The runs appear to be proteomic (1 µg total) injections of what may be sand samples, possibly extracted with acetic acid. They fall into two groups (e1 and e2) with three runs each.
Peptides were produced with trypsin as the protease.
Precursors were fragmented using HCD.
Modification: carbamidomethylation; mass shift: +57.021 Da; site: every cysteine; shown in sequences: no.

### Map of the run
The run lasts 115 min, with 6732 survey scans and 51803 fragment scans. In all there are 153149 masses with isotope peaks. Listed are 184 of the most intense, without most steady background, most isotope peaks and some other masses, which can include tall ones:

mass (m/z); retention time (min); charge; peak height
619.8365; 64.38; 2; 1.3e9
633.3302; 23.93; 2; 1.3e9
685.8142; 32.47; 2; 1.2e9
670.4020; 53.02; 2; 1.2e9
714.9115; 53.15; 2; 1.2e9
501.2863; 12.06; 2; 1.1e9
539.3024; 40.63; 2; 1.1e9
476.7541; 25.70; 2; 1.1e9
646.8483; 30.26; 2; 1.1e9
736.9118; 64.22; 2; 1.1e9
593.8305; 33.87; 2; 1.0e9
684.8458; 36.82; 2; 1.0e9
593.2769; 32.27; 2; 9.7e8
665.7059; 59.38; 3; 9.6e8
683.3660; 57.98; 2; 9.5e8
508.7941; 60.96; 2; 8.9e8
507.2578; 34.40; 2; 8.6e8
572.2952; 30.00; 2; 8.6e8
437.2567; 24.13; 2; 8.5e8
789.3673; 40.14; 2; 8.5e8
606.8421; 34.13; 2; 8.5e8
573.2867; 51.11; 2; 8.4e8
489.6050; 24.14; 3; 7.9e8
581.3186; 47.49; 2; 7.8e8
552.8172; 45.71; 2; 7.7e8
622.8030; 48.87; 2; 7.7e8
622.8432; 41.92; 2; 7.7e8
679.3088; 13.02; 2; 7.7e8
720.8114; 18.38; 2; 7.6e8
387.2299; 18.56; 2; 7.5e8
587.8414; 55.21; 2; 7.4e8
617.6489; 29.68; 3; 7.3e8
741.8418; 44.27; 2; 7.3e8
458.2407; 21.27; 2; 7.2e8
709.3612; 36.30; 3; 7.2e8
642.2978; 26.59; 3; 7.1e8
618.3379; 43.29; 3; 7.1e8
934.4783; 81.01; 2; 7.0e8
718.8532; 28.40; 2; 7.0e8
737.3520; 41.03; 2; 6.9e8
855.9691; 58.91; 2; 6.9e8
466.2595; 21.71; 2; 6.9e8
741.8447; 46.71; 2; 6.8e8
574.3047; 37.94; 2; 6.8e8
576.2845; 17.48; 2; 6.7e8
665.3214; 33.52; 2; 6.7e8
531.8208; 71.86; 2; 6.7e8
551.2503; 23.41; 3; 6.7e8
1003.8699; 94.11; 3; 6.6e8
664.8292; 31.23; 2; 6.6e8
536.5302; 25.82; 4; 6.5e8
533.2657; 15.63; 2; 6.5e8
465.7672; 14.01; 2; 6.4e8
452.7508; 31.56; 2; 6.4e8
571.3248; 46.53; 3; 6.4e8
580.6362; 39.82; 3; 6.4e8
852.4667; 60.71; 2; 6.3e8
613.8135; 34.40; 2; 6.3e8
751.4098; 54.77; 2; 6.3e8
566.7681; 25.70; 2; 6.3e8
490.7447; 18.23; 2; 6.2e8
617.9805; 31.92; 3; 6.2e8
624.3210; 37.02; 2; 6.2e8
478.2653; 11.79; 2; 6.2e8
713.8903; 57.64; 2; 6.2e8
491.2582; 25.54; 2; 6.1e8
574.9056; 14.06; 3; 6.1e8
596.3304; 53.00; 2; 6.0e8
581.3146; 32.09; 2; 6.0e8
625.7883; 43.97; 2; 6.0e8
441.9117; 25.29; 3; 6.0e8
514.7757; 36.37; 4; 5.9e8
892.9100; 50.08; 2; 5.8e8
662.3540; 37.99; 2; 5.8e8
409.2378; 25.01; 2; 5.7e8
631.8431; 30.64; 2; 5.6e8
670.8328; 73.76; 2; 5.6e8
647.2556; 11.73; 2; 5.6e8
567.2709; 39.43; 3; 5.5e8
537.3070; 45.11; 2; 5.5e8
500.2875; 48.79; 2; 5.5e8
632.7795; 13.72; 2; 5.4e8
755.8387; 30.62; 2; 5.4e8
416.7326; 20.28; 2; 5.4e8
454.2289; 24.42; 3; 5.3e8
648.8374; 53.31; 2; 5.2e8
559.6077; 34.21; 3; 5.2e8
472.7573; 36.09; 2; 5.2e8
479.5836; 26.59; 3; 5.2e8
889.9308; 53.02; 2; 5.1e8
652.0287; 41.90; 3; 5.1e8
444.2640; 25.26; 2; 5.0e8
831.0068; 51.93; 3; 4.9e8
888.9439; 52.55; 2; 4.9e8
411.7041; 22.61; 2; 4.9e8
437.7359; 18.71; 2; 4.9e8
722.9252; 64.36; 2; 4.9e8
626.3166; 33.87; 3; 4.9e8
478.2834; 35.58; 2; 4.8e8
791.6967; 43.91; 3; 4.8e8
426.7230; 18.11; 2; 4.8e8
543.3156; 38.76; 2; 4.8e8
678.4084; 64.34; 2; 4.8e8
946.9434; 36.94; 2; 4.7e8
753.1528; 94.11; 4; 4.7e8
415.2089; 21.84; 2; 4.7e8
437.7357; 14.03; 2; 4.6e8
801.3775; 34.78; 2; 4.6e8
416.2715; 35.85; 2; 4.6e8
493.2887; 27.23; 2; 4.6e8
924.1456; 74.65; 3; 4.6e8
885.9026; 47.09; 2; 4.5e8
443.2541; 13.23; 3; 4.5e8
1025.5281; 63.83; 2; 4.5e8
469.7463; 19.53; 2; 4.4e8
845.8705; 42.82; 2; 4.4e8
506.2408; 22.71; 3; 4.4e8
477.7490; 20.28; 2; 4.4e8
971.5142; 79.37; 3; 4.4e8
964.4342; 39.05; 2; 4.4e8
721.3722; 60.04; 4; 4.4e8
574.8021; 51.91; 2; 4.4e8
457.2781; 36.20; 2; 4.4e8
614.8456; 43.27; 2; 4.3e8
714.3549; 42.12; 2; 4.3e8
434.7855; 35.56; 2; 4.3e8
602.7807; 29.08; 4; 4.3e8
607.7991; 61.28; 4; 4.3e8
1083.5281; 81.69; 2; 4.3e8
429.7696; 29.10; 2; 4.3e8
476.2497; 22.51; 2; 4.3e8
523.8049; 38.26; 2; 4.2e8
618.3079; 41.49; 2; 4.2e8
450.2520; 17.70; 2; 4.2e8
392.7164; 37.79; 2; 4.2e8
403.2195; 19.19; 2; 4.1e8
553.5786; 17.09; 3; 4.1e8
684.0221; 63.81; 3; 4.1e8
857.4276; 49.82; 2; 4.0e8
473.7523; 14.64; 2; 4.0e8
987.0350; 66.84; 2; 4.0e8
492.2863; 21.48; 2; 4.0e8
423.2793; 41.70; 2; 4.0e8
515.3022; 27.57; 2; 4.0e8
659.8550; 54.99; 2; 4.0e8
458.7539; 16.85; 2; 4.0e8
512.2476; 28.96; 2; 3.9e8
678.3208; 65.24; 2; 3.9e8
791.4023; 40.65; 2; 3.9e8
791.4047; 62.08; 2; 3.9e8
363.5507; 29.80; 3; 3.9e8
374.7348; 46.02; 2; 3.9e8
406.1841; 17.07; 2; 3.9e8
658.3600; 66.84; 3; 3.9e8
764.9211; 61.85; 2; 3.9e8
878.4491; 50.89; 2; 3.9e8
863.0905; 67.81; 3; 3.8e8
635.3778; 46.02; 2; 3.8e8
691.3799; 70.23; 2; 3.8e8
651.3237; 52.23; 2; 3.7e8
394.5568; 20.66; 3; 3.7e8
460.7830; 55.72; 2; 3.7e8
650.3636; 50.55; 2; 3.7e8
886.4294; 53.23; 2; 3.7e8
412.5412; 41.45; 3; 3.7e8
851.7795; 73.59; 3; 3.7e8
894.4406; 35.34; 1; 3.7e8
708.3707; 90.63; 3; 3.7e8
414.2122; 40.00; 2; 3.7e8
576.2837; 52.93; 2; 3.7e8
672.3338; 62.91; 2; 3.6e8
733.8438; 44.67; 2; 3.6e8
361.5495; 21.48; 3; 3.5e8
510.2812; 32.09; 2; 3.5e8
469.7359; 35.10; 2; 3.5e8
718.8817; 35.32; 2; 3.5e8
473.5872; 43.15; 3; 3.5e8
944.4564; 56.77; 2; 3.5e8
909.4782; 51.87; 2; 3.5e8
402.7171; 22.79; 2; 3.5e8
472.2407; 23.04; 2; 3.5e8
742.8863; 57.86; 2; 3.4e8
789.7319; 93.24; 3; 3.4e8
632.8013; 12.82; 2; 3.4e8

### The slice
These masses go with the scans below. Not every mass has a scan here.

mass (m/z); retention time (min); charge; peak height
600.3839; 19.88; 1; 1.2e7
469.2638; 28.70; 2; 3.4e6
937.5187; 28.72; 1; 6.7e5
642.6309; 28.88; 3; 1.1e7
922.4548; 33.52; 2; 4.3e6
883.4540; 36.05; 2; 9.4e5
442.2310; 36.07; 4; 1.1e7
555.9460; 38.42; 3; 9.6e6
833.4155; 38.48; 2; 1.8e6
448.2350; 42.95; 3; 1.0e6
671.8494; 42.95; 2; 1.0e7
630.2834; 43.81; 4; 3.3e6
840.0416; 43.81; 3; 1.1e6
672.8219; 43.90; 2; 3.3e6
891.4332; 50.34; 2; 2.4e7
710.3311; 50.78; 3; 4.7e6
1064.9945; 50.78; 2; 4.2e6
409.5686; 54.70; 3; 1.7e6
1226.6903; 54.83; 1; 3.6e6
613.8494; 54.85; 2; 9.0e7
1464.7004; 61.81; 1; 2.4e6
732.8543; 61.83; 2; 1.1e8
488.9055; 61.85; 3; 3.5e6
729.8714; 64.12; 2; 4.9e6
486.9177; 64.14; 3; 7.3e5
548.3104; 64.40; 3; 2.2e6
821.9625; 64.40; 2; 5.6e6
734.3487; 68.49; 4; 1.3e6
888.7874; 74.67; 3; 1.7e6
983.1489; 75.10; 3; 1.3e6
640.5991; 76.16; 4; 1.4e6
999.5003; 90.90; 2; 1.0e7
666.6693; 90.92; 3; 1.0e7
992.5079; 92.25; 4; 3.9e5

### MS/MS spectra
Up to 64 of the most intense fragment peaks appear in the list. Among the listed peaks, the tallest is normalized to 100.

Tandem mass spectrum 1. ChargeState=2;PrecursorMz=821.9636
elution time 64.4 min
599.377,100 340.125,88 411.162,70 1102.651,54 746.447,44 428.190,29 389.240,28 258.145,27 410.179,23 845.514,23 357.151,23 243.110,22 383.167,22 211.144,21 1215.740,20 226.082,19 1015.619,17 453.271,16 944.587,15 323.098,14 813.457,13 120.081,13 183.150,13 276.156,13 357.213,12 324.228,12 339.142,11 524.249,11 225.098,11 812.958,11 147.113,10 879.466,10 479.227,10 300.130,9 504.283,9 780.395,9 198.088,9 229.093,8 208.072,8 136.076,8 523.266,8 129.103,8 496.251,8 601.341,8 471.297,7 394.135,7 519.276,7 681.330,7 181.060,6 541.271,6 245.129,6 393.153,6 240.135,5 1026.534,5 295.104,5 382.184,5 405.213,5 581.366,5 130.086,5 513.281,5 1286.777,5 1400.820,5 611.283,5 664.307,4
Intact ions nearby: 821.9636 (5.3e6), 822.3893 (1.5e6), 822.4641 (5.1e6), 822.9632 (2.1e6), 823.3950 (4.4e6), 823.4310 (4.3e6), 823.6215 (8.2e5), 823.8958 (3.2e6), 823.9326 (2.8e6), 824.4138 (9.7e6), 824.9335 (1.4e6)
Peptide call: QNNAISAVVFPIIEK (0.99)
Peak identities: 120.08 imm. F, 129.10 y1-18, 130.09 y1-17, 147.11 y1, 183.15 internal PI-28, 211.14 internal PI, 225.10 b2-18, 226.08 b2-17, 229.09 internal NN, 243.11 b2, 245.13 internal FP, 258.15 y2-18, 276.16 y2, 300.13 internal NNA, 324.23 internal PII, 339.14 b3-18, 340.13 b3-17, 357.15 b3, 357.21 internal SAVV, 389.24 y3, 410.18 b4-18, 411.16 b4-17, 428.19 b4, 453.27 internal PIIE, 471.30 internal FPII, 513.28 a5, 523.27 b5-18, 524.25 b5-17, 541.27 b5, 581.37 y5-18, 599.38 y5, 611.28 b6-17, 681.33 b7-18, 746.45 y6, 780.40 b8-18, 812.96 p-18^2, 813.46 p-17^2, 845.51 y7, 879.47 b9-18, 944.59 y8, 1015.62 y9, 1026.53 b10-18, 1102.65 y10, 1215.74 y11, 1286.78 y12, 1400.82 y13

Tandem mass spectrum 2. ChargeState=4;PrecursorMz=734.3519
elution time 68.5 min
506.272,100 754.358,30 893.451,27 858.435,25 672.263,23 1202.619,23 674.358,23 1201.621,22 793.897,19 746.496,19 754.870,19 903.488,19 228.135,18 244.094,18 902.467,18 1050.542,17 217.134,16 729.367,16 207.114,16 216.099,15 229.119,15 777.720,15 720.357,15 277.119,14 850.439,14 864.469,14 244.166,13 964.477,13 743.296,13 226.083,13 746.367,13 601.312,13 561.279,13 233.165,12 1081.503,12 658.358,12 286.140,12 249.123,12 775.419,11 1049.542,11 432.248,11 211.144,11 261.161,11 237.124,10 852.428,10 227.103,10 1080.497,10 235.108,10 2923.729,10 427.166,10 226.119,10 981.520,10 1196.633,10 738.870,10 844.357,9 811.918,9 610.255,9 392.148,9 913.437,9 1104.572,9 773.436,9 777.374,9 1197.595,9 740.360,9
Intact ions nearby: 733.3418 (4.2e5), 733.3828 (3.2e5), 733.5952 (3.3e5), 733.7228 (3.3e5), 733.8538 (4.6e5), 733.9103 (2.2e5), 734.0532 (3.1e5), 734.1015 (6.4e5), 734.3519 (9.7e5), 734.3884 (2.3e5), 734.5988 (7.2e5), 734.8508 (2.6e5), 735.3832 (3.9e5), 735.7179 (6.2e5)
Peptide call: INEMNGLDGENHMFKPEQLLDPFSR as its M+3 isotope (0.50); alternatively INEMN[Deamidated]GLDGENHMFKPEQLLDPFSR as its M+2 isotope (0.30)
Peak identities for the leading candidate: 228.14 b2, 286.14 internal GLD, 506.27 y4, 601.31 y10^2, 754.36 b7-18, 777.37 y20^3, 1080.50 y18^2, 1104.57 y9, 1201.62 y10, 1202.62 y10 iso1

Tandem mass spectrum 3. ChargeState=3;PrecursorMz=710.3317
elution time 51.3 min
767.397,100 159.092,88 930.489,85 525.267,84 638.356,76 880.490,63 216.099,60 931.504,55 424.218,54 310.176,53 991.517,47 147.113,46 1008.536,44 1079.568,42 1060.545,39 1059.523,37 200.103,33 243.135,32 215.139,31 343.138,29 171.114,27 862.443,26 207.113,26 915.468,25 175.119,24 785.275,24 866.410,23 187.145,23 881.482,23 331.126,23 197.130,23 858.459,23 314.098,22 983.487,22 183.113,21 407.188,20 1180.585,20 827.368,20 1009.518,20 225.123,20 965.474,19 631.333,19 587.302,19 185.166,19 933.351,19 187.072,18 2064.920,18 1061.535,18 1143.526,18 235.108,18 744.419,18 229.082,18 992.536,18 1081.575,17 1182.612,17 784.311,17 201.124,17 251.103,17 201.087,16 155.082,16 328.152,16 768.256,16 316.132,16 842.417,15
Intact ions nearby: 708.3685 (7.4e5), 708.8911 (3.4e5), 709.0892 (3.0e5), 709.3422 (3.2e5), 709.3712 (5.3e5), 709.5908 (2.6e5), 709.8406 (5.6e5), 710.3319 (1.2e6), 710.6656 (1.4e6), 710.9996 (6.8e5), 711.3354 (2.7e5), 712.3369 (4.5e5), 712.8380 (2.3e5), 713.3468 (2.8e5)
Peptide call: TNDEGNGNFTAQLELTNYK (0.99)
Peak identities: 147.11 y1, 216.10 b2, 310.18 y2, 314.10 b3-17, 331.13 b3, 343.14 internal GNGN, 407.19 y3-17, 424.22 y3, 525.27 y4, 638.36 y5, 767.40 y6, 785.28 b8-17, 880.49 y7, 991.52 y8-17, 1008.54 y8, 1079.57 y9

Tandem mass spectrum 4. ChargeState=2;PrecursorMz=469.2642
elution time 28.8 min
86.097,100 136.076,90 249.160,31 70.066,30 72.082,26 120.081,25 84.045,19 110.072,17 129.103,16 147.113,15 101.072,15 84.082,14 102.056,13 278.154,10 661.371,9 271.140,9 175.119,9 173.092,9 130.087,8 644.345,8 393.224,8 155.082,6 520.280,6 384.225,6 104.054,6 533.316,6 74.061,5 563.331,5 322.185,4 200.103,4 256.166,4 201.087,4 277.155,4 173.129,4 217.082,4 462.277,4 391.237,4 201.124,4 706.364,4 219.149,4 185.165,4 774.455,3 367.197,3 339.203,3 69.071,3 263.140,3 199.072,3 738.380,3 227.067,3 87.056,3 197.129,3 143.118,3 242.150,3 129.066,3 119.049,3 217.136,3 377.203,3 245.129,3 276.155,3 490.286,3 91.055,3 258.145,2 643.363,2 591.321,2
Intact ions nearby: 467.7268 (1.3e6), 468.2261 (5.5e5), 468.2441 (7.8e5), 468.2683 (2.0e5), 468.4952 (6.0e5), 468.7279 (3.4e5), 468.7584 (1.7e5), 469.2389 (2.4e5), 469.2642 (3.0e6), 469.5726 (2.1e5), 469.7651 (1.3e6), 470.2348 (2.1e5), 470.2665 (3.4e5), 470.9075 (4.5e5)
Peptide call: YLQAAIMK (0.99)
Peak identities: 84.05 imm. Q-17, 84.08 imm. K-17, 86.10 imm. L/I, 101.07 imm. Q, 104.05 imm. M, 129.10 y1-18, 130.09 y1-17, 136.08 imm. Y, 147.11 y1, 200.10 internal QA, 242.15 internal LQ, 249.16 a2, 256.17 internal AAI, 271.14 internal QAA, 277.16 b2, 278.15 y2, 384.23 internal LQAA, 391.24 y3, 462.28 y4, 533.32 y5, 644.35 y6-17, 661.37 y6, 774.46 y7

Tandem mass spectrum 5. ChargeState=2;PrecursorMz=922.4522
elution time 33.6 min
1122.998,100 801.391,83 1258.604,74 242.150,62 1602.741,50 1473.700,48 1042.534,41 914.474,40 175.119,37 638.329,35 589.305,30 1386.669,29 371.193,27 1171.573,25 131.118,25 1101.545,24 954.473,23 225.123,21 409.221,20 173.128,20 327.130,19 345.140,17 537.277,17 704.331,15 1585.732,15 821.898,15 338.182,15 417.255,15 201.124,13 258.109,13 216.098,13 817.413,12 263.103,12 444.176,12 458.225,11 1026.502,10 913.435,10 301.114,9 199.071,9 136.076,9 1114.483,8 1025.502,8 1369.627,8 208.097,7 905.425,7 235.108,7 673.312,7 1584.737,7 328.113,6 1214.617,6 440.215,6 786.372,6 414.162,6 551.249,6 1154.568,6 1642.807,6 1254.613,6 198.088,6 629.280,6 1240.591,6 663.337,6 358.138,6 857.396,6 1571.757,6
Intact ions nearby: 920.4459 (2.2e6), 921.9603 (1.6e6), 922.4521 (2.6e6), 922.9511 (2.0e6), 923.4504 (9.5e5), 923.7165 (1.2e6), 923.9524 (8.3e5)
Peptide call: LQESQSEQIYTQAYR (0.90)
Peak identities: 136.08 imm. Y, 175.12 y1, 198.09 internal SQ-18, 216.10 internal SQ, 225.12 b2-17, 235.11 internal AY, 242.15 b2, 258.11 internal QE, 327.13 internal QES-18, 338.18 y2, 345.14 internal QES, 371.19 b3, 409.22 y3, 440.22 b4-18, 458.23 b4, 537.28 y4, 638.33 y5, 673.31 b6, 801.39 y6, 857.40 y14-17^2, 913.44 p-18^2, 914.47 y7, 1025.50 b9-18, 1026.50 b9-18 iso1, 1042.53 y8, 1171.57 y9, 1240.59 y10-18, 1258.60 y10, 1369.63 y11-17, 1386.67 y11, 1473.70 y12, 1584.74 y13-18, 1602.74 y13

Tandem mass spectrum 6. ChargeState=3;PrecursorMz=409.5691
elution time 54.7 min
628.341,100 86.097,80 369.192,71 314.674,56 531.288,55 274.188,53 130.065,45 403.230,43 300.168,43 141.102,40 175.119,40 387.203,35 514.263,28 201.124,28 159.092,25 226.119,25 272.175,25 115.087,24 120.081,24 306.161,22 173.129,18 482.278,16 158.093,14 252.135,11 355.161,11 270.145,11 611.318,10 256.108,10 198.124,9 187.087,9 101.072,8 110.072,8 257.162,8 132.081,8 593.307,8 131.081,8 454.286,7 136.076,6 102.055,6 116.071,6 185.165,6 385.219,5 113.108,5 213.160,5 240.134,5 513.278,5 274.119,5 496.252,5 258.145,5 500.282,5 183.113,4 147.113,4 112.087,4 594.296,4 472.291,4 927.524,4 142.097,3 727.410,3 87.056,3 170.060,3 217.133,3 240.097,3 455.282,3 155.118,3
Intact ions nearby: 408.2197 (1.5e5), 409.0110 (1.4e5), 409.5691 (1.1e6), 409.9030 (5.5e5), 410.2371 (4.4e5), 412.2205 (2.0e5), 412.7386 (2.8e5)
Peptide call: LWSLVPQEVR (0.99)
Peak identities: 86.10 imm. L/I, 101.07 imm. Q, 102.06 imm. E, 112.09 imm. R-17, 158.09 y1-17, 159.09 imm. W, 173.13 internal SL-28, 175.12 y1, 183.11 internal SL-18, 185.17 internal LV-28, 198.12 internal PQ-28, 201.12 internal SL, 213.16 internal LV, 226.12 internal PQ, 256.11 internal WS-18, 257.16 y2-17, 272.18 a2, 274.12 internal WS, 274.19 y2, 300.17 b2, 306.16 y5-17^2, 314.67 y5^2, 355.16 internal PQE, 369.19 b3-18, 385.22 y3-18, 387.20 b3, 403.23 y3, 472.29 a4, 482.28 b4-18, 500.28 b4, 513.28 y4-18, 514.26 y4-17, 531.29 y4, 611.32 y5-17, 628.34 y5, 727.41 y6, 927.52 y8

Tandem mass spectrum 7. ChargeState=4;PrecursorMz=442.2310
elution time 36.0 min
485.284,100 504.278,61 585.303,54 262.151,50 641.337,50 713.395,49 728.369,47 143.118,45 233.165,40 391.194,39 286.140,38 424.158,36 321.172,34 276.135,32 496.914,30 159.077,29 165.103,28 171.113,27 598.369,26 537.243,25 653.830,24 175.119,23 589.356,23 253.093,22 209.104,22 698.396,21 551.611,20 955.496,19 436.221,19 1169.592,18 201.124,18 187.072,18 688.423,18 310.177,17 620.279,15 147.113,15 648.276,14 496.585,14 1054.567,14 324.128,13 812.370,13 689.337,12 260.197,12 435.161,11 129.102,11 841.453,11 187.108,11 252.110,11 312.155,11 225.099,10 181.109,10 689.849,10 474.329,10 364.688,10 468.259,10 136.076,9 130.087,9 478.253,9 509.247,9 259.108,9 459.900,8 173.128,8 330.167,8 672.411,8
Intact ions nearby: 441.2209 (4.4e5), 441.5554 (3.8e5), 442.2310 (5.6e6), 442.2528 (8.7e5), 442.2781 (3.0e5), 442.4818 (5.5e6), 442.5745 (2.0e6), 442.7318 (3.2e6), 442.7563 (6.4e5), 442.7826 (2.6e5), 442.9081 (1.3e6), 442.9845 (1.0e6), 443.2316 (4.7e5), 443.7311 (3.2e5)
Peptide call: LFQAHDVNLSHIESR (0.99)
Peak identities: 175.12 y1, 233.17 a2, 262.15 y2, 312.16 internal IES-18, 321.17 y5^2, 324.13 internal AHD, 330.17 internal IES, 364.69 y6^2, 391.19 y3, 436.22 y11^3, 459.90 y12^3, 478.25 y8^2, 504.28 y4, 551.61 y14^3, 585.30 y10^2, 641.34 y5, 653.83 y11^2, 728.37 y6, 841.45 y7, 955.50 y8, 1054.57 y9, 1169.59 y10

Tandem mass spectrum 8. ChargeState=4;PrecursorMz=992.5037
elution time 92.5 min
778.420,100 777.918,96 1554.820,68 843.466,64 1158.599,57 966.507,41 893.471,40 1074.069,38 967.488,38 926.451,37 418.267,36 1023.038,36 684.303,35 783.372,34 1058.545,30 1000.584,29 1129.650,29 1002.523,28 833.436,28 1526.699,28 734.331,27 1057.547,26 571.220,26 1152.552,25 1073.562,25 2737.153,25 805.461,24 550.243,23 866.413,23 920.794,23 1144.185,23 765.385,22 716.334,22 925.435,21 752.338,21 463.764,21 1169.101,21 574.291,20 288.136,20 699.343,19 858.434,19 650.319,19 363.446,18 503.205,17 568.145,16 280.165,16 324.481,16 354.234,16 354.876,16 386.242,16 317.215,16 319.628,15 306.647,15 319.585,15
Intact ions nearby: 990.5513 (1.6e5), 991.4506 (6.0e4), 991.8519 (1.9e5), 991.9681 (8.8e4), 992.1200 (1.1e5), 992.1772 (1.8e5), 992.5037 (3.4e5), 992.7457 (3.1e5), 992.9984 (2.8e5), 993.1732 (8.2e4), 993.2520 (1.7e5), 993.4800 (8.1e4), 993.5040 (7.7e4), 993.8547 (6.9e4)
Peptide call: YEGSLTTPPCSEIVTWTIFTEPVTVTHDQLELFR (0.90)
Peak identities: 550.24 b5, 571.22 internal PPCSE, 684.30 internal PPCSEI, 734.33 b7-18, 752.34 b7, 777.92 y13^2, 778.42 y13^2 iso1, 805.46 y6, 833.44 y14-18^2, 966.51 y16^2, 1023.04 y17^2, 1057.55 y8, 1058.55 y8 iso1, 1073.56 y18^2, 1074.07 y18^2 iso1, 1158.60 y9, 1554.82 y13

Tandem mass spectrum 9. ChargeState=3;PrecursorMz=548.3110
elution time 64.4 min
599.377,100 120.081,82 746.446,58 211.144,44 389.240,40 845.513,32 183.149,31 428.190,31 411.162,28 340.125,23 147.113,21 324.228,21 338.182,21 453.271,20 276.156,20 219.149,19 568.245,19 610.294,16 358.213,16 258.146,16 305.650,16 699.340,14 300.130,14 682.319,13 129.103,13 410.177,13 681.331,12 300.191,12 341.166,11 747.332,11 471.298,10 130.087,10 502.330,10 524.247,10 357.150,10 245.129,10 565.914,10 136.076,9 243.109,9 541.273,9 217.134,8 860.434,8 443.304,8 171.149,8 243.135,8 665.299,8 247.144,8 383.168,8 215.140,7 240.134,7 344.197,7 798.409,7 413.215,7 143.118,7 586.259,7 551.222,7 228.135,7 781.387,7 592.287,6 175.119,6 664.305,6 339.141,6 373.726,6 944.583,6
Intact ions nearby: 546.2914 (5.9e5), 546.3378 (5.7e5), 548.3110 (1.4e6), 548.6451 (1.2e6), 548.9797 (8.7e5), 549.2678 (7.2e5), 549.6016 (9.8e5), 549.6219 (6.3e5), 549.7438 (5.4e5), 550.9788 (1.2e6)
Same neutral mass as scan 1, in a different charge state and at about the same time. Shared peaks include that scan's b5, y1, y2, y3, y5, y6, y7 and y8.
Peptide call: QNNAISAVVFPIIEK (0.99)
Peak identities: 120.08 imm. F, 129.10 y1-18, 130.09 y1-17, 147.11 y1, 183.15 internal PI-28, 211.14 internal PI, 215.14 internal IE-28, 217.13 internal FP-28, 219.15 internal VF-28, 243.11 b2, 243.14 internal IE, 245.13 internal FP, 247.14 internal VF, 258.15 y2-18, 276.16 y2, 300.13 internal NNA, 300.19 y5^2, 324.23 internal PII, 339.14 b3-18, 340.13 b3-17, 344.20 internal VFP, 357.15 b3, 358.21 internal FPI, 373.73 y6^2, 389.24 y3, 410.18 b4-18, 411.16 b4-17, 413.22 internal NNAI, 428.19 b4, 453.27 internal PIIE, 471.30 internal FPII, 524.25 b5-17, 541.27 b5, 599.38 y5, 610.29 b6-18, 681.33 b7-18, 682.32 b7-17, 699.34 b7, 746.45 y6, 781.39 b8-17, 798.41 b8, 845.51 y7, 944.58 y8

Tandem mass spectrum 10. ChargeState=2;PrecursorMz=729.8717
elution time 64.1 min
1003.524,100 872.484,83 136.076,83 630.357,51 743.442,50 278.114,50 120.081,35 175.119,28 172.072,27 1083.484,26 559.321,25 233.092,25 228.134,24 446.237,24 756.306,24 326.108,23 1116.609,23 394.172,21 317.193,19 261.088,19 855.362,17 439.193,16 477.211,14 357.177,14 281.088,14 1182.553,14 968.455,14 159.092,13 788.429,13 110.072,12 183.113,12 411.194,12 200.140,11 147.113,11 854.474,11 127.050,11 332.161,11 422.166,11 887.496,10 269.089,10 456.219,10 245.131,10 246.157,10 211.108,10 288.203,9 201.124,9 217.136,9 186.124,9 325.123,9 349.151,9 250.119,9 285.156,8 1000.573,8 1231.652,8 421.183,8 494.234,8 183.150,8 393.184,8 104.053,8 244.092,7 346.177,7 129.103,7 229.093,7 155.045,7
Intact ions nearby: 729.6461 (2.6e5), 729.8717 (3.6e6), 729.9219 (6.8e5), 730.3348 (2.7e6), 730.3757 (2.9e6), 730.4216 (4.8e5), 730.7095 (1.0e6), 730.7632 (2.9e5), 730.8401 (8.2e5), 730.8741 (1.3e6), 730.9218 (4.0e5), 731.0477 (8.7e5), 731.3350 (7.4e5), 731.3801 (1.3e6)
Peptide call: GNGNLMELAIEAAR (0.99)
Peak identities: 104.05 imm. M, 155.05 b2-17, 172.07 b2, 175.12 y1, 200.14 internal NL-28, 217.14 internal LM-28, 228.13 internal NL, 229.09 b3, 245.13 internal LM, 246.16 y2, 261.09 internal ME, 285.16 internal GNL, 317.19 y3, 325.12 b4-18, 326.11 b4-17, 439.19 b5-17, 446.24 y4, 456.22 b5, 559.32 y5, 630.36 y6, 743.44 y7, 854.47 y8-18, 872.48 y8, 1003.52 y9, 1116.61 y10
Likely interfering peptide: TPFLLVGTQVDLR [z=2] - 288.20 y2, 346.18 b3, 788.43 y7, 887.50 y8, 1000.57 y9

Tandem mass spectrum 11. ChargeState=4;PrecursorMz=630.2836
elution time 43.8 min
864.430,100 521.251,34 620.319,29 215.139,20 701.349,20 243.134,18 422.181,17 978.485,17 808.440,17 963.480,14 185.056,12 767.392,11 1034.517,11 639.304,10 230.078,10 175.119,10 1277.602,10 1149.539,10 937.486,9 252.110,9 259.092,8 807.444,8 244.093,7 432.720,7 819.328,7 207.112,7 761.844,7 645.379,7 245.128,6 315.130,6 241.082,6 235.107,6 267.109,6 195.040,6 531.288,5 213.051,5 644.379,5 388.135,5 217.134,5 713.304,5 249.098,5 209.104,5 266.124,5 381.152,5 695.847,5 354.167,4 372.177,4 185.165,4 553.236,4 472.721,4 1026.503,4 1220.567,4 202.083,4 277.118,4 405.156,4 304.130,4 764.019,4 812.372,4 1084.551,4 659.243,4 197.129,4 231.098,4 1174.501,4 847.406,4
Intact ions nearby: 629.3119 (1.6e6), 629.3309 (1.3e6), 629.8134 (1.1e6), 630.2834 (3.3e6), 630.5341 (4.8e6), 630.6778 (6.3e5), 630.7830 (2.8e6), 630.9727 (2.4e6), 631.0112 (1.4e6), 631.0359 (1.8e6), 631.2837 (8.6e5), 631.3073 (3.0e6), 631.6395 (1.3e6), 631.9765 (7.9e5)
Peptide call: DNTDAHQLTYDEHNPFVVCSR (0.99)
Peak identities: 175.12 y1, 197.13 internal LT-18, 202.08 a2, 209.10 internal AH, 213.05 b2-17, 215.14 internal LT, 230.08 b2, 245.13 y2-17, 249.10 internal EH-18, 252.11 internal HN, 266.12 internal HQ, 267.11 internal EH, 381.15 internal EHN, 405.16 y3-17, 422.18 y3, 432.72 y7^2, 521.25 y4, 620.32 y5, 761.84 y12^2, 767.39 y6, 812.37 y13^2, 819.33 b14-17^2, 847.41 y7-17, 864.43 y7, 978.49 y8
Likely interfering peptide: IEEELGADAVYAGHNFR [z=3] - 243.13 b2, 372.18 b3, 701.35 y6, 963.48 y8, 1034.52 y9, 1149.54 y10, 1277.60 y12

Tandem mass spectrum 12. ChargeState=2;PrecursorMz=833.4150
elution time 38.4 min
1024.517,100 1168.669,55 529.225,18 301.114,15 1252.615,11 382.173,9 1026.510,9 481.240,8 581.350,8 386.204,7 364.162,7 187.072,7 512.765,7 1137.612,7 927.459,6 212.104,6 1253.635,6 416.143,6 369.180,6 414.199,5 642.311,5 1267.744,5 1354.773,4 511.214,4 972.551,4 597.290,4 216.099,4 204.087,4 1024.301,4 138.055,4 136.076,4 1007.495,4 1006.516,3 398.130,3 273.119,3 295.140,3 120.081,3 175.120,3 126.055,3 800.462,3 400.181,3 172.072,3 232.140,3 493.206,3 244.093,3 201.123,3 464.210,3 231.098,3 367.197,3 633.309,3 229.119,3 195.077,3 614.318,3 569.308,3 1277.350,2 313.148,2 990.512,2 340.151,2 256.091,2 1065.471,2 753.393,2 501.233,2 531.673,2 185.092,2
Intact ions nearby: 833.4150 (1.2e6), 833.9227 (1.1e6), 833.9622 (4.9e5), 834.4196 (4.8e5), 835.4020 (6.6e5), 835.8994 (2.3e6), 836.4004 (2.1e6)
Peptide call: GGGEIDIPSSGDVIHGR (0.99)
Peak identities: 172.07 b3, 175.12 y1, 185.09 internal PS, 187.07 internal GE, 201.12 internal ID-28, 229.12 internal ID, 232.14 y2, 244.09 internal GGE, 273.12 a4, 301.11 b4, 386.20 a5, 414.20 b5, 501.23 a6, 511.21 b6-18, 512.77 y10^2, 529.23 b6, 569.31 y11^2, 581.35 y5, 614.32 a7, 642.31 b7, 753.39 y7, 927.46 y9, 1006.52 y10-18, 1007.50 y10-17, 1024.52 y10, 1137.61 y11, 1252.62 y12

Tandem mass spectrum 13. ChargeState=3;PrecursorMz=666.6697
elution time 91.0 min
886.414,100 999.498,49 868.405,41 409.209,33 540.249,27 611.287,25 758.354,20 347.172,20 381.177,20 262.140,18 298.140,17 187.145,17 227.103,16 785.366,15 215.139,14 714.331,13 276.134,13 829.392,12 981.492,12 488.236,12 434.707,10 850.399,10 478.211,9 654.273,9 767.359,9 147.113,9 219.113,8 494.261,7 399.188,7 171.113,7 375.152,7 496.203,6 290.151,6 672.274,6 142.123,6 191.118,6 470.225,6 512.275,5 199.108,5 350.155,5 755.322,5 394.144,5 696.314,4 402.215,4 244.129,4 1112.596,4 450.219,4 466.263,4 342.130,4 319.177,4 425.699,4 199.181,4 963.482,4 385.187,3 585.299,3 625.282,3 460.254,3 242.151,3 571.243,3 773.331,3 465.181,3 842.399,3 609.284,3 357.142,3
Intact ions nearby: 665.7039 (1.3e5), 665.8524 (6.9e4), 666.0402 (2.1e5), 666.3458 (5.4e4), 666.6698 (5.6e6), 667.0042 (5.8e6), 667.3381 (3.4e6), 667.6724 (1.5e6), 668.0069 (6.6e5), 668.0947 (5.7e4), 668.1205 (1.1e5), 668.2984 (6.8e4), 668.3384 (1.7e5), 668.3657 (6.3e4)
Peptide call: LTGTDPEATIIGAFAMFDK (0.99)
Peak identities: 147.11 y1, 171.11 internal IG, 187.15 a2, 191.12 internal AF-28, 199.11 internal PE-28, 215.14 b2, 219.11 internal AF, 227.10 internal PE, 242.15 internal IGA, 244.13 y2-18, 262.14 y2, 276.13 internal GAF, 290.15 internal AFA, 298.14 internal PEA, 342.13 internal DPE, 347.17 internal GAFA, 350.16 internal FAM, 375.15 internal TGTD, 394.14 internal MFD, 399.19 internal PEAT, 409.21 y3, 434.71 y8-18^2, 465.18 internal AMFD, 470.23 b5-18, 488.24 b5, 512.28 internal PEATI, 540.25 y4, 611.29 y5, 696.31 b7-18, 714.33 b7, 758.35 y6, 767.36 b8-18, 785.37 b8, 829.39 y7, 868.41 b9-18, 886.41 b9, 981.49 b10-18, 999.50 b10

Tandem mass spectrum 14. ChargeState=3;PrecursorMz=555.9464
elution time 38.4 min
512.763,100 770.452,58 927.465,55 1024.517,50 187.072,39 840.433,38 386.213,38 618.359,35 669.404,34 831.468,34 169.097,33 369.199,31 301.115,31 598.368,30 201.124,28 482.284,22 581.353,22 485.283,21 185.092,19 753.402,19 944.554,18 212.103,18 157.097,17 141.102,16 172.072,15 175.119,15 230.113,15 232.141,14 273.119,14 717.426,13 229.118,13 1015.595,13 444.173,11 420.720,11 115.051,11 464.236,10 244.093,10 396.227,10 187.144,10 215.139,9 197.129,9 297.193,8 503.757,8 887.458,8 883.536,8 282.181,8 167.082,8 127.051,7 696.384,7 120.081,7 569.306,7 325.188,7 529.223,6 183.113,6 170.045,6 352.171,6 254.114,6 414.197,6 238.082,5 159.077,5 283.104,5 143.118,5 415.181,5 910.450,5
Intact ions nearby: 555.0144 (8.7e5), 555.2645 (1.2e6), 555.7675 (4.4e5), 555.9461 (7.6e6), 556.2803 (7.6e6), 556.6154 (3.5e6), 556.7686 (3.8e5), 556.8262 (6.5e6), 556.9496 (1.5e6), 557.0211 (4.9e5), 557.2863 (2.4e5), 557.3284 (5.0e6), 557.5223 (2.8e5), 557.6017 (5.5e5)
The same neutral mass as scan 12, in a different charge state and at about the same time. Recurring here: that scan's y1, y2, y5, y7, y9, y10, y10^2 and y11^2.
Peptide call: GGGEIDIPSSGDVIHGR (0.99)
Peak identities: 115.05 b2, 157.10 internal PS-28, 159.08 internal GE-28, 167.08 internal PS-18, 172.07 b3, 175.12 y1, 185.09 internal PS, 187.07 internal GE, 201.12 internal ID-28, 229.12 internal ID, 232.14 y2, 244.09 internal GGE, 273.12 a4, 283.10 b4-18, 301.12 b4, 352.17 y3-17, 369.20 y3, 414.20 b5, 415.18 internal GEID, 420.72 y8^2, 444.17 internal PSSGD, 464.24 y9^2, 482.28 y4, 503.76 y10-18^2, 512.76 y10^2, 529.22 b6, 569.31 y11^2, 581.35 y5, 696.38 y6, 753.40 y7, 840.43 y8, 927.47 y9, 1024.52 y10

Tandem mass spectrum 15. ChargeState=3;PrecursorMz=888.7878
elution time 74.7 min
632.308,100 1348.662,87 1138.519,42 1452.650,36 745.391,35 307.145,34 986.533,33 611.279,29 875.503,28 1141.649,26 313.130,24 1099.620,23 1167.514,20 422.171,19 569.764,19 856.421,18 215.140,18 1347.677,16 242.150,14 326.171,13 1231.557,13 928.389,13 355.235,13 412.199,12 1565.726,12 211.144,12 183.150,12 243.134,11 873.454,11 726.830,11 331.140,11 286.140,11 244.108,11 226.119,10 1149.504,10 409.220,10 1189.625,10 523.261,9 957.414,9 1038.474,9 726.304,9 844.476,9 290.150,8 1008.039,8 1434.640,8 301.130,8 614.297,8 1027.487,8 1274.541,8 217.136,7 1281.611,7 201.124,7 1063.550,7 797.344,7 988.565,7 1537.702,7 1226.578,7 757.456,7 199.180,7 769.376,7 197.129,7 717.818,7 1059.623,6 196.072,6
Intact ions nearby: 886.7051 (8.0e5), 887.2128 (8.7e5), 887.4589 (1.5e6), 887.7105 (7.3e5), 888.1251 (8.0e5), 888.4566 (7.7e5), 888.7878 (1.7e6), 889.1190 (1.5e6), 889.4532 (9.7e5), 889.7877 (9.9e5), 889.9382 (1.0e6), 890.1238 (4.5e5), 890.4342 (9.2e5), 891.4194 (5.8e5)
Peptide call: EIMALNHDNEIDGIIIQLPLDCK (0.99)
Peak identities: 183.15 internal LP-28, 211.14 internal LP, 215.14 a2, 242.15 internal IQ, 243.13 b2, 286.14 internal IDG, 307.15 y2, 326.17 internal PLD, 355.24 internal IIQ, 422.17 y3, 614.30 y5-18, 632.31 y5, 717.82 b13-18^2, 726.83 b13^2, 745.39 y6, 856.42 y7-17, 873.45 y7, 986.53 y8, 1038.47 b9, 1099.62 y9, 1149.50 b10-18, 1167.51 b10, 1434.64 b13-18, 1452.65 b13, 1565.73 b14

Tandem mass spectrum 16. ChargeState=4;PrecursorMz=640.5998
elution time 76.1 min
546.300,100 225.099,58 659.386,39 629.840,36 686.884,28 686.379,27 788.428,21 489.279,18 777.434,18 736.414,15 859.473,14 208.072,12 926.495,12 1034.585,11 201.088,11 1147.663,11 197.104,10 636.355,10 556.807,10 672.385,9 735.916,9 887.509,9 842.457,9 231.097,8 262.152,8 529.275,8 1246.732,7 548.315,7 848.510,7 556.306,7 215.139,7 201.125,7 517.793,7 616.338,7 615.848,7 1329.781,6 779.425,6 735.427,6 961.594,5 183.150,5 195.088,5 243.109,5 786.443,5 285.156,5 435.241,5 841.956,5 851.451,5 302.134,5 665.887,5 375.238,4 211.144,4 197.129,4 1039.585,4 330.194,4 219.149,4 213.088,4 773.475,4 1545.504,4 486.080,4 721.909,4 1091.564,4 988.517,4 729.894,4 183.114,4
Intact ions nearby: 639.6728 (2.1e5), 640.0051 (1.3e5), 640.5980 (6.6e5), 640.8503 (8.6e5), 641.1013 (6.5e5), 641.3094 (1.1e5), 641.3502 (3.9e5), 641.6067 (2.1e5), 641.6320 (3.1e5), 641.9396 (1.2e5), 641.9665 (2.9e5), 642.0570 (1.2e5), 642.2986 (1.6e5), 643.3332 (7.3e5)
Peptide call: SHPILAQLHNFLVTEAELGNLSR (0.99)
Peak identities: 183.11 internal VT-18, 183.15 internal PI-28, 197.10 a2, 201.09 internal EA, 201.13 internal VT, 211.14 internal PI, 213.09 internal TE-18, 225.10 b2, 231.10 internal TE, 262.15 y2, 285.16 internal LGN, 302.13 internal TEA, 330.19 y6^2, 375.24 y3, 435.24 b4, 489.28 y4, 529.28 y5-17, 546.30 y5, 548.32 b5, 556.31 b10^2, 629.84 b11^2, 659.39 y6, 686.38 b12^2, 686.88 b12^2 iso1, 735.92 b13^2, 736.41 b13^2 iso1, 777.43 b14-18^2, 786.44 b14^2, 788.43 y7, 841.96 b15-18^2, 842.46 b15-18^2 iso1, 859.47 y8, 988.52 y9
Likely interfering peptide: ELAEVSDDVIIVTSSLTK [z=3] - 636.36 y6, 735.43 y7, 848.51 y8, 961.59 y9

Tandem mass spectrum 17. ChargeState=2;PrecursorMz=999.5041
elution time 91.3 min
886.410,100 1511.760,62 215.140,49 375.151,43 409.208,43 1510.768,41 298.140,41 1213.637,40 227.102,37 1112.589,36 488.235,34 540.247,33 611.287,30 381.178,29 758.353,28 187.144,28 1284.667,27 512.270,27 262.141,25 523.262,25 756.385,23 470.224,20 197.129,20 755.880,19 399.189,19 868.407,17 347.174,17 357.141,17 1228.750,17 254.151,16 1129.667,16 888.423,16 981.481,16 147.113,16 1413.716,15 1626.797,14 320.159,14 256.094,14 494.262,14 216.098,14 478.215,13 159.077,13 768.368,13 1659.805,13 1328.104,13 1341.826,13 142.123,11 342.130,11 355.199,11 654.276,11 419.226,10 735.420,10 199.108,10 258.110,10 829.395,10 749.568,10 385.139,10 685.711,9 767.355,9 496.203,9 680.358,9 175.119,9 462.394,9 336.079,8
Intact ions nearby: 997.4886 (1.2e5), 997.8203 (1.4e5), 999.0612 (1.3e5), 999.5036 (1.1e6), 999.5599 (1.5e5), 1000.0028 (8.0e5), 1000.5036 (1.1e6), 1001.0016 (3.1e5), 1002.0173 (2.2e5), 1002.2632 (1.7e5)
The same neutral mass as scan 13, at another charge and at about the same time. Shared peaks include that scan's b9, y1, y2, y3, y4, y5, y6 and y7.
Peptide call: LTGTDPEATIIGAFAMFDK (0.99)
Peak identities: 147.11 y1, 159.08 internal TG, 187.14 a2, 197.13 b2-18, 199.11 internal PE-28, 215.14 b2, 227.10 internal PE, 254.15 b3-18, 262.14 y2, 298.14 internal PEA, 342.13 internal DPE, 347.17 internal GAFA, 355.20 b4-18, 375.15 internal TGTD, 399.19 internal PEAT, 409.21 y3, 470.22 b5-18, 488.24 b5, 512.27 internal PEATI, 540.25 y4, 611.29 y5, 755.88 y14^2, 756.39 y14^2 iso1, 758.35 y6, 767.36 b8-18, 829.40 y7, 868.41 b9-18, 886.41 b9, 981.48 b10-18, 1112.59 b11, 1213.64 y11, 1284.67 y12, 1413.72 y13, 1510.77 y14, 1511.76 y14 iso1

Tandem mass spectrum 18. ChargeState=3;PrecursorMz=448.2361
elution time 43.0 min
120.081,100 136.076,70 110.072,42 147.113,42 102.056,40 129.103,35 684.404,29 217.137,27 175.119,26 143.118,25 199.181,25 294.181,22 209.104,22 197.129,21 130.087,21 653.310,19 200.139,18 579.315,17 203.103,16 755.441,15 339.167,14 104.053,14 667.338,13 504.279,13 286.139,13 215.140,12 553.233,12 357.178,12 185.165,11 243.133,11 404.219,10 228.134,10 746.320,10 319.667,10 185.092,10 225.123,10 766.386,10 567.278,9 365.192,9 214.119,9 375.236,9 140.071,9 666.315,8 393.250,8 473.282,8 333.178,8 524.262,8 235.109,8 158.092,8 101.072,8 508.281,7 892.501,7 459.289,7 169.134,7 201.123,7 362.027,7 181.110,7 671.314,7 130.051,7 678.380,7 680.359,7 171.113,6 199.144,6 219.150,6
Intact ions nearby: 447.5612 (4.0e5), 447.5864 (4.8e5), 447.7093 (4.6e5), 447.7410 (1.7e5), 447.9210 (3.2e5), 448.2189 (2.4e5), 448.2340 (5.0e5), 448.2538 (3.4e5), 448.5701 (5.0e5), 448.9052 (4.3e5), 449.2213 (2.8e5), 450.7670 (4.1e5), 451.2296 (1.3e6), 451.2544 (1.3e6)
Peptide call: YASELVIYAGEK (0.99)
Peak identities: 102.06 imm. E, 129.10 y1-18, 130.09 y1-17, 136.08 imm. Y, 147.11 y1, 235.11 b2, 333.18 y3, 404.22 y4, 567.28 y5, 680.36 y6, 892.50 y8

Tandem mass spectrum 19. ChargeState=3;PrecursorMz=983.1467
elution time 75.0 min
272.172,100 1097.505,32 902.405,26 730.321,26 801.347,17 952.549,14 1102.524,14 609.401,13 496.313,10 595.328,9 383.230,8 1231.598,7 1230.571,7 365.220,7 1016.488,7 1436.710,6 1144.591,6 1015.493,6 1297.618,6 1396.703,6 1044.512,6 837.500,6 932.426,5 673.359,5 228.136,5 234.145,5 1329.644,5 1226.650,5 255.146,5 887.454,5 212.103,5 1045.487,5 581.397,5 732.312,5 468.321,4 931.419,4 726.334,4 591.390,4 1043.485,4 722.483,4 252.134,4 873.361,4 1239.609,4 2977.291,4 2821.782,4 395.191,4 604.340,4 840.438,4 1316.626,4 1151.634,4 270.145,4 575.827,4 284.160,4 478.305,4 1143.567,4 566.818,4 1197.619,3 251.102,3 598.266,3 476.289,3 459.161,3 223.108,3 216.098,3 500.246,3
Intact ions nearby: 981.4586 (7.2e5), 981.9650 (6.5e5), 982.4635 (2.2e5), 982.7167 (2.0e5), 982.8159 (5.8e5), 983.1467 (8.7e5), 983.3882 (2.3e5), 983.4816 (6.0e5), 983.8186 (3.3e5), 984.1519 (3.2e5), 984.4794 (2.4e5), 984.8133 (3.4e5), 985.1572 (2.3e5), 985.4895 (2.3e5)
Peptide call: LPATIILDDPTGCSYVQSLTAPMDDPR as its M+1 isotope (0.99)
Peak identities: 216.10 internal QS, 223.11 internal SY-28, 228.14 internal VQ, 251.10 internal SY, 252.13 internal PAT-18, 255.15 y2-17, 270.15 internal PAT, 272.17 y2, 365.22 b4-18, 383.23 b4, 468.32 a5, 478.31 b5-18, 496.31 b5, 591.39 b6-18, 609.40 b6, 722.48 b7, 730.32 y6, 801.35 y7, 837.50 b8, 902.41 y8, 952.55 b9, 1015.49 y9, 1016.49 y9 iso1, 1102.52 y10, 1230.57 y11, 1329.64 y12, 1436.71 b14-18

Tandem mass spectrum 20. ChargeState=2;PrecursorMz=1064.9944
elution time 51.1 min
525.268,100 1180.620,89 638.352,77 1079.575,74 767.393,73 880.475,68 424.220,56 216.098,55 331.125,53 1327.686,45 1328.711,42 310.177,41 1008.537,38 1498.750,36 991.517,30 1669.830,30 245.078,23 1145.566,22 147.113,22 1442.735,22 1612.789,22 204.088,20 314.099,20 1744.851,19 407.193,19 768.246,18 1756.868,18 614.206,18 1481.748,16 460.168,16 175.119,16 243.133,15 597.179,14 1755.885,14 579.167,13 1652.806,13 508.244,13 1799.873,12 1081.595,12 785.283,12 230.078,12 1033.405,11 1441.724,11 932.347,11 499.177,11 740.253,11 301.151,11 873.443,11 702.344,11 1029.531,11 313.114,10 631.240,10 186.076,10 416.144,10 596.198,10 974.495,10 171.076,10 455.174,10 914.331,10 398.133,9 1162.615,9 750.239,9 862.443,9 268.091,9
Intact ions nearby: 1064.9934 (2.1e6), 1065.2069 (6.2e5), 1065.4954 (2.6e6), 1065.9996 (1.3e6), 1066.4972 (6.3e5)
Same neutral mass as scan 3, in a different charge state and at about the same time. Shared peaks include that scan's y2, y3, y4, y5, y6, y7, y8 and y9.
Peptide call: TNDEGNGNFTAQLELTNYK (0.99)
Peak identities: 147.11 y1, 216.10 b2, 230.08 internal ND, 243.13 internal LE, 245.08 internal DE, 301.15 internal TAQ, 310.18 y2, 313.11 b3-18, 314.10 b3-17, 331.13 b3, 407.19 y3-17, 416.14 internal NDEG, 424.22 y3, 460.17 b4, 499.18 b5-18, 508.24 y4-17, 525.27 y4, 614.21 b6-17, 638.35 y5, 767.39 y6, 880.48 y7, 932.35 b9-17, 991.52 y8-17, 1008.54 y8, 1079.58 y9, 1162.62 y10-18, 1180.62 y10, 1327.69 y11, 1441.72 y12, 1498.75 y13, 1612.79 y14, 1652.81 y15-17, 1669.83 y15

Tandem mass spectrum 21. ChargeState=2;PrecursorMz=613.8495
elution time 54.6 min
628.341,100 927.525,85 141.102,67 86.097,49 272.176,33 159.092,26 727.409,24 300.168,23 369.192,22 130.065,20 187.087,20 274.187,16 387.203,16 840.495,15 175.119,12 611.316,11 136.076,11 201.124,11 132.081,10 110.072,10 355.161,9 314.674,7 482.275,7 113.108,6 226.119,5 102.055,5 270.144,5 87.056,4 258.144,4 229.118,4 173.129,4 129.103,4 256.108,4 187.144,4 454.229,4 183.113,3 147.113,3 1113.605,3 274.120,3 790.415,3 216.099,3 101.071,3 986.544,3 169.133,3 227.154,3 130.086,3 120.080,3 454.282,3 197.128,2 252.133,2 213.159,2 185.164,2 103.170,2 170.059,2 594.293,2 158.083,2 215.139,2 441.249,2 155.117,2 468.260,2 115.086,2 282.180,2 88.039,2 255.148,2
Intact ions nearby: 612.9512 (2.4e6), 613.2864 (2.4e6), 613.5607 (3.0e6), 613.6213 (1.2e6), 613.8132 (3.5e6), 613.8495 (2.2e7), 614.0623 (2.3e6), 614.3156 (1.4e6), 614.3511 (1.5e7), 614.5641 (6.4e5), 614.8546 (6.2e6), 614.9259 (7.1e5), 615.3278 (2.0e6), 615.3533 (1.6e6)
Same neutral mass as scan 6, at another charge and at about the same time. Recurring here: that scan's b2, b3, y1, y2, y5, y5^2, y6 and y8.
Peptide call: LWSLVPQEVR (0.99)
Peak identities: 86.10 imm. L/I, 101.07 imm. Q, 102.06 imm. E, 159.09 imm. W, 169.13 internal VP-28, 173.13 internal SL-28, 175.12 y1, 183.11 internal SL-18, 185.16 internal LV-28, 197.13 internal VP, 201.12 internal SL, 213.16 internal LV, 226.12 internal PQ, 229.12 internal EV, 256.11 internal WS-18, 272.18 a2, 274.12 internal WS, 274.19 y2, 300.17 b2, 314.67 y5^2, 355.16 internal PQE, 369.19 b3-18, 387.20 b3, 454.23 internal VPQE, 482.28 b4-18, 611.32 y5-17, 628.34 y5, 727.41 y6, 840.50 y7, 927.53 y8, 1113.61 y9

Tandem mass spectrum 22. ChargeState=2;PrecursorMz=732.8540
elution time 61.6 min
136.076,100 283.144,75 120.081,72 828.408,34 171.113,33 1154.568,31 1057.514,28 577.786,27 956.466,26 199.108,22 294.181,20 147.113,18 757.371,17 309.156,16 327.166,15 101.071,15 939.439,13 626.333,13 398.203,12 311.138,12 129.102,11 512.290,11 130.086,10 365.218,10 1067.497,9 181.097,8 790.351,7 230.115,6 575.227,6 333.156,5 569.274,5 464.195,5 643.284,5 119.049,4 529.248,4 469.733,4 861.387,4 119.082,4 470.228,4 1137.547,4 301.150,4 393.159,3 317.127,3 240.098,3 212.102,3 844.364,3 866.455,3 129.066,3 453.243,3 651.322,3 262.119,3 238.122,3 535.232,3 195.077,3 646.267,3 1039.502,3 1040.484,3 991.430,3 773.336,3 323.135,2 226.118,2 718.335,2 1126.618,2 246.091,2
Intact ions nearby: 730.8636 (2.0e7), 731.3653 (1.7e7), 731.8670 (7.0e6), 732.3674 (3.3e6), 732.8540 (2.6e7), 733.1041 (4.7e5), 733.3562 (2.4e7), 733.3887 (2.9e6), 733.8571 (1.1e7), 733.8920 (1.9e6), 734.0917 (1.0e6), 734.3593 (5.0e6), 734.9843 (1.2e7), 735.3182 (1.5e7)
Peptide call: YFPTQAMNFAFK (0.99)
Peak identities: 101.07 imm. Q, 120.08 imm. F, 129.10 y1-18, 130.09 y1-17, 136.08 imm. Y, 147.11 y1, 171.11 internal PT-28, 181.10 internal PT-18, 199.11 internal PT, 212.10 internal TQ-18, 230.12 internal TQ, 246.09 internal MN, 262.12 internal NF, 283.14 a2, 294.18 y2, 301.15 internal TQA, 309.16 internal PTQ-18, 311.14 b2, 317.13 internal AMN, 327.17 internal PTQ, 333.16 internal NFA, 365.22 y3, 393.16 internal MNF, 398.20 internal PTQA, 464.20 internal AMNF, 470.23 y8-17^2, 512.29 y4, 529.25 internal PTQAM, 569.27 y10-17^2, 577.79 y10^2, 626.33 y5, 643.28 internal PTQAMN, 651.32 y11^2, 757.37 y6, 828.41 y7, 939.44 y8-17, 956.47 y8, 1039.50 y9-18, 1040.48 y9-17, 1057.51 y9, 1137.55 y10-17, 1154.57 y10

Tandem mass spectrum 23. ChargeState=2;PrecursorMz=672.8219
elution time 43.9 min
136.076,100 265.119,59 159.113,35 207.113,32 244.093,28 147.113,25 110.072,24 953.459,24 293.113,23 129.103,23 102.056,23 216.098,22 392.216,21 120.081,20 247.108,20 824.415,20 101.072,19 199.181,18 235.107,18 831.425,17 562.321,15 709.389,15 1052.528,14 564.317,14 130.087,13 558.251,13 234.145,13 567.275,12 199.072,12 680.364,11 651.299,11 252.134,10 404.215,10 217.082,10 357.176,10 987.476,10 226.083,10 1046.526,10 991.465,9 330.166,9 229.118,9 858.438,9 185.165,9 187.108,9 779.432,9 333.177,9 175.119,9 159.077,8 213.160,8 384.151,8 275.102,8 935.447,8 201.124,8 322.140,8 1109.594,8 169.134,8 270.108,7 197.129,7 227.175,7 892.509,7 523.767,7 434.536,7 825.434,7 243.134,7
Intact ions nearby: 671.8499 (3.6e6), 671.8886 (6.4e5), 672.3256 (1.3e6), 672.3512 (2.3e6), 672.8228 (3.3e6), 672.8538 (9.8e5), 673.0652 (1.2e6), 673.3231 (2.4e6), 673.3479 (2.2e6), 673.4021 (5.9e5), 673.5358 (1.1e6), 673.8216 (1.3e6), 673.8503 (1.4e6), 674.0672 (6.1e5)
Peptide call: EYVEDFGLSASK (0.99)
Peak identities: 102.06 a1, 120.08 imm. F, 129.10 y1-18, 130.09 y1-17, 136.08 imm. Y, 147.11 y1, 159.08 internal SA, 201.12 internal LS, 229.12 internal VE, 234.15 y2, 265.12 a2, 275.10 b2-18, 293.11 b2, 392.22 y4, 562.32 y6, 709.39 y7, 824.42 y8, 935.45 y9-18, 953.46 y9, 1052.53 y10

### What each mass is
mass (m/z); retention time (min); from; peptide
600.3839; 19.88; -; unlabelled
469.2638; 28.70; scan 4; YLQAAIMK
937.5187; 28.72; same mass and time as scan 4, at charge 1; YLQAAIMK
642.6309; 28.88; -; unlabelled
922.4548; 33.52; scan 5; LQESQSEQIYTQAYR
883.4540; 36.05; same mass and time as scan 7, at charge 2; LFQAHDVNLSHIESR
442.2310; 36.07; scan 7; LFQAHDVNLSHIESR
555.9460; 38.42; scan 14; GGGEIDIPSSGDVIHGR
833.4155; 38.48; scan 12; GGGEIDIPSSGDVIHGR
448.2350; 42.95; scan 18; YASELVIYAGEK
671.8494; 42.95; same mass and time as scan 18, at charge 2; YASELVIYAGEK
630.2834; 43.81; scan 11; DNTDAHQLTYDEHNPFVVCSR
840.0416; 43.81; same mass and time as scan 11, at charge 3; DNTDAHQLTYDEHNPFVVCSR
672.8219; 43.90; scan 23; EYVEDFGLSASK
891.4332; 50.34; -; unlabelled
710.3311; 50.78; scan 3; TNDEGNGNFTAQLELTNYK
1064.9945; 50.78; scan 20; TNDEGNGNFTAQLELTNYK
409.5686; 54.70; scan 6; LWSLVPQEVR
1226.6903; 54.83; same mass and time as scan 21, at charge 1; LWSLVPQEVR
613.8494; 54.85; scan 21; LWSLVPQEVR
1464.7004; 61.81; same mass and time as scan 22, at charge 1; YFPTQAMNFAFK
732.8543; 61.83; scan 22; YFPTQAMNFAFK
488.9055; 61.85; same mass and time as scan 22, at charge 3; YFPTQAMNFAFK
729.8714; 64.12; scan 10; GNGNLMELAIEAAR
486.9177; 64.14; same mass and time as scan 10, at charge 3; GNGNLMELAIEAAR
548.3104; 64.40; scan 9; QNNAISAVVFPIIEK
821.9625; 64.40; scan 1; QNNAISAVVFPIIEK
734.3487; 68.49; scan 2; INEMNGLDGENHMFKPEQLLDPFSR as its M+3 isotope (uncertain)
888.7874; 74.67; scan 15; EIMALNHDNEIDGIIIQLPLDCK
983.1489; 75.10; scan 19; LPATIILDDPTGCSYVQSLTAPMDDPR as its M+1 isotope
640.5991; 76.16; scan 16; SHPILAQLHNFLVTEAELGNLSR
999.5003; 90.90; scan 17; LTGTDPEATIIGAFAMFDK
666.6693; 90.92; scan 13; LTGTDPEATIIGAFAMFDK
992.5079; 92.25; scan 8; YEGSLTTPPCSEIVTWTIFTEPVTVTHDQLELFR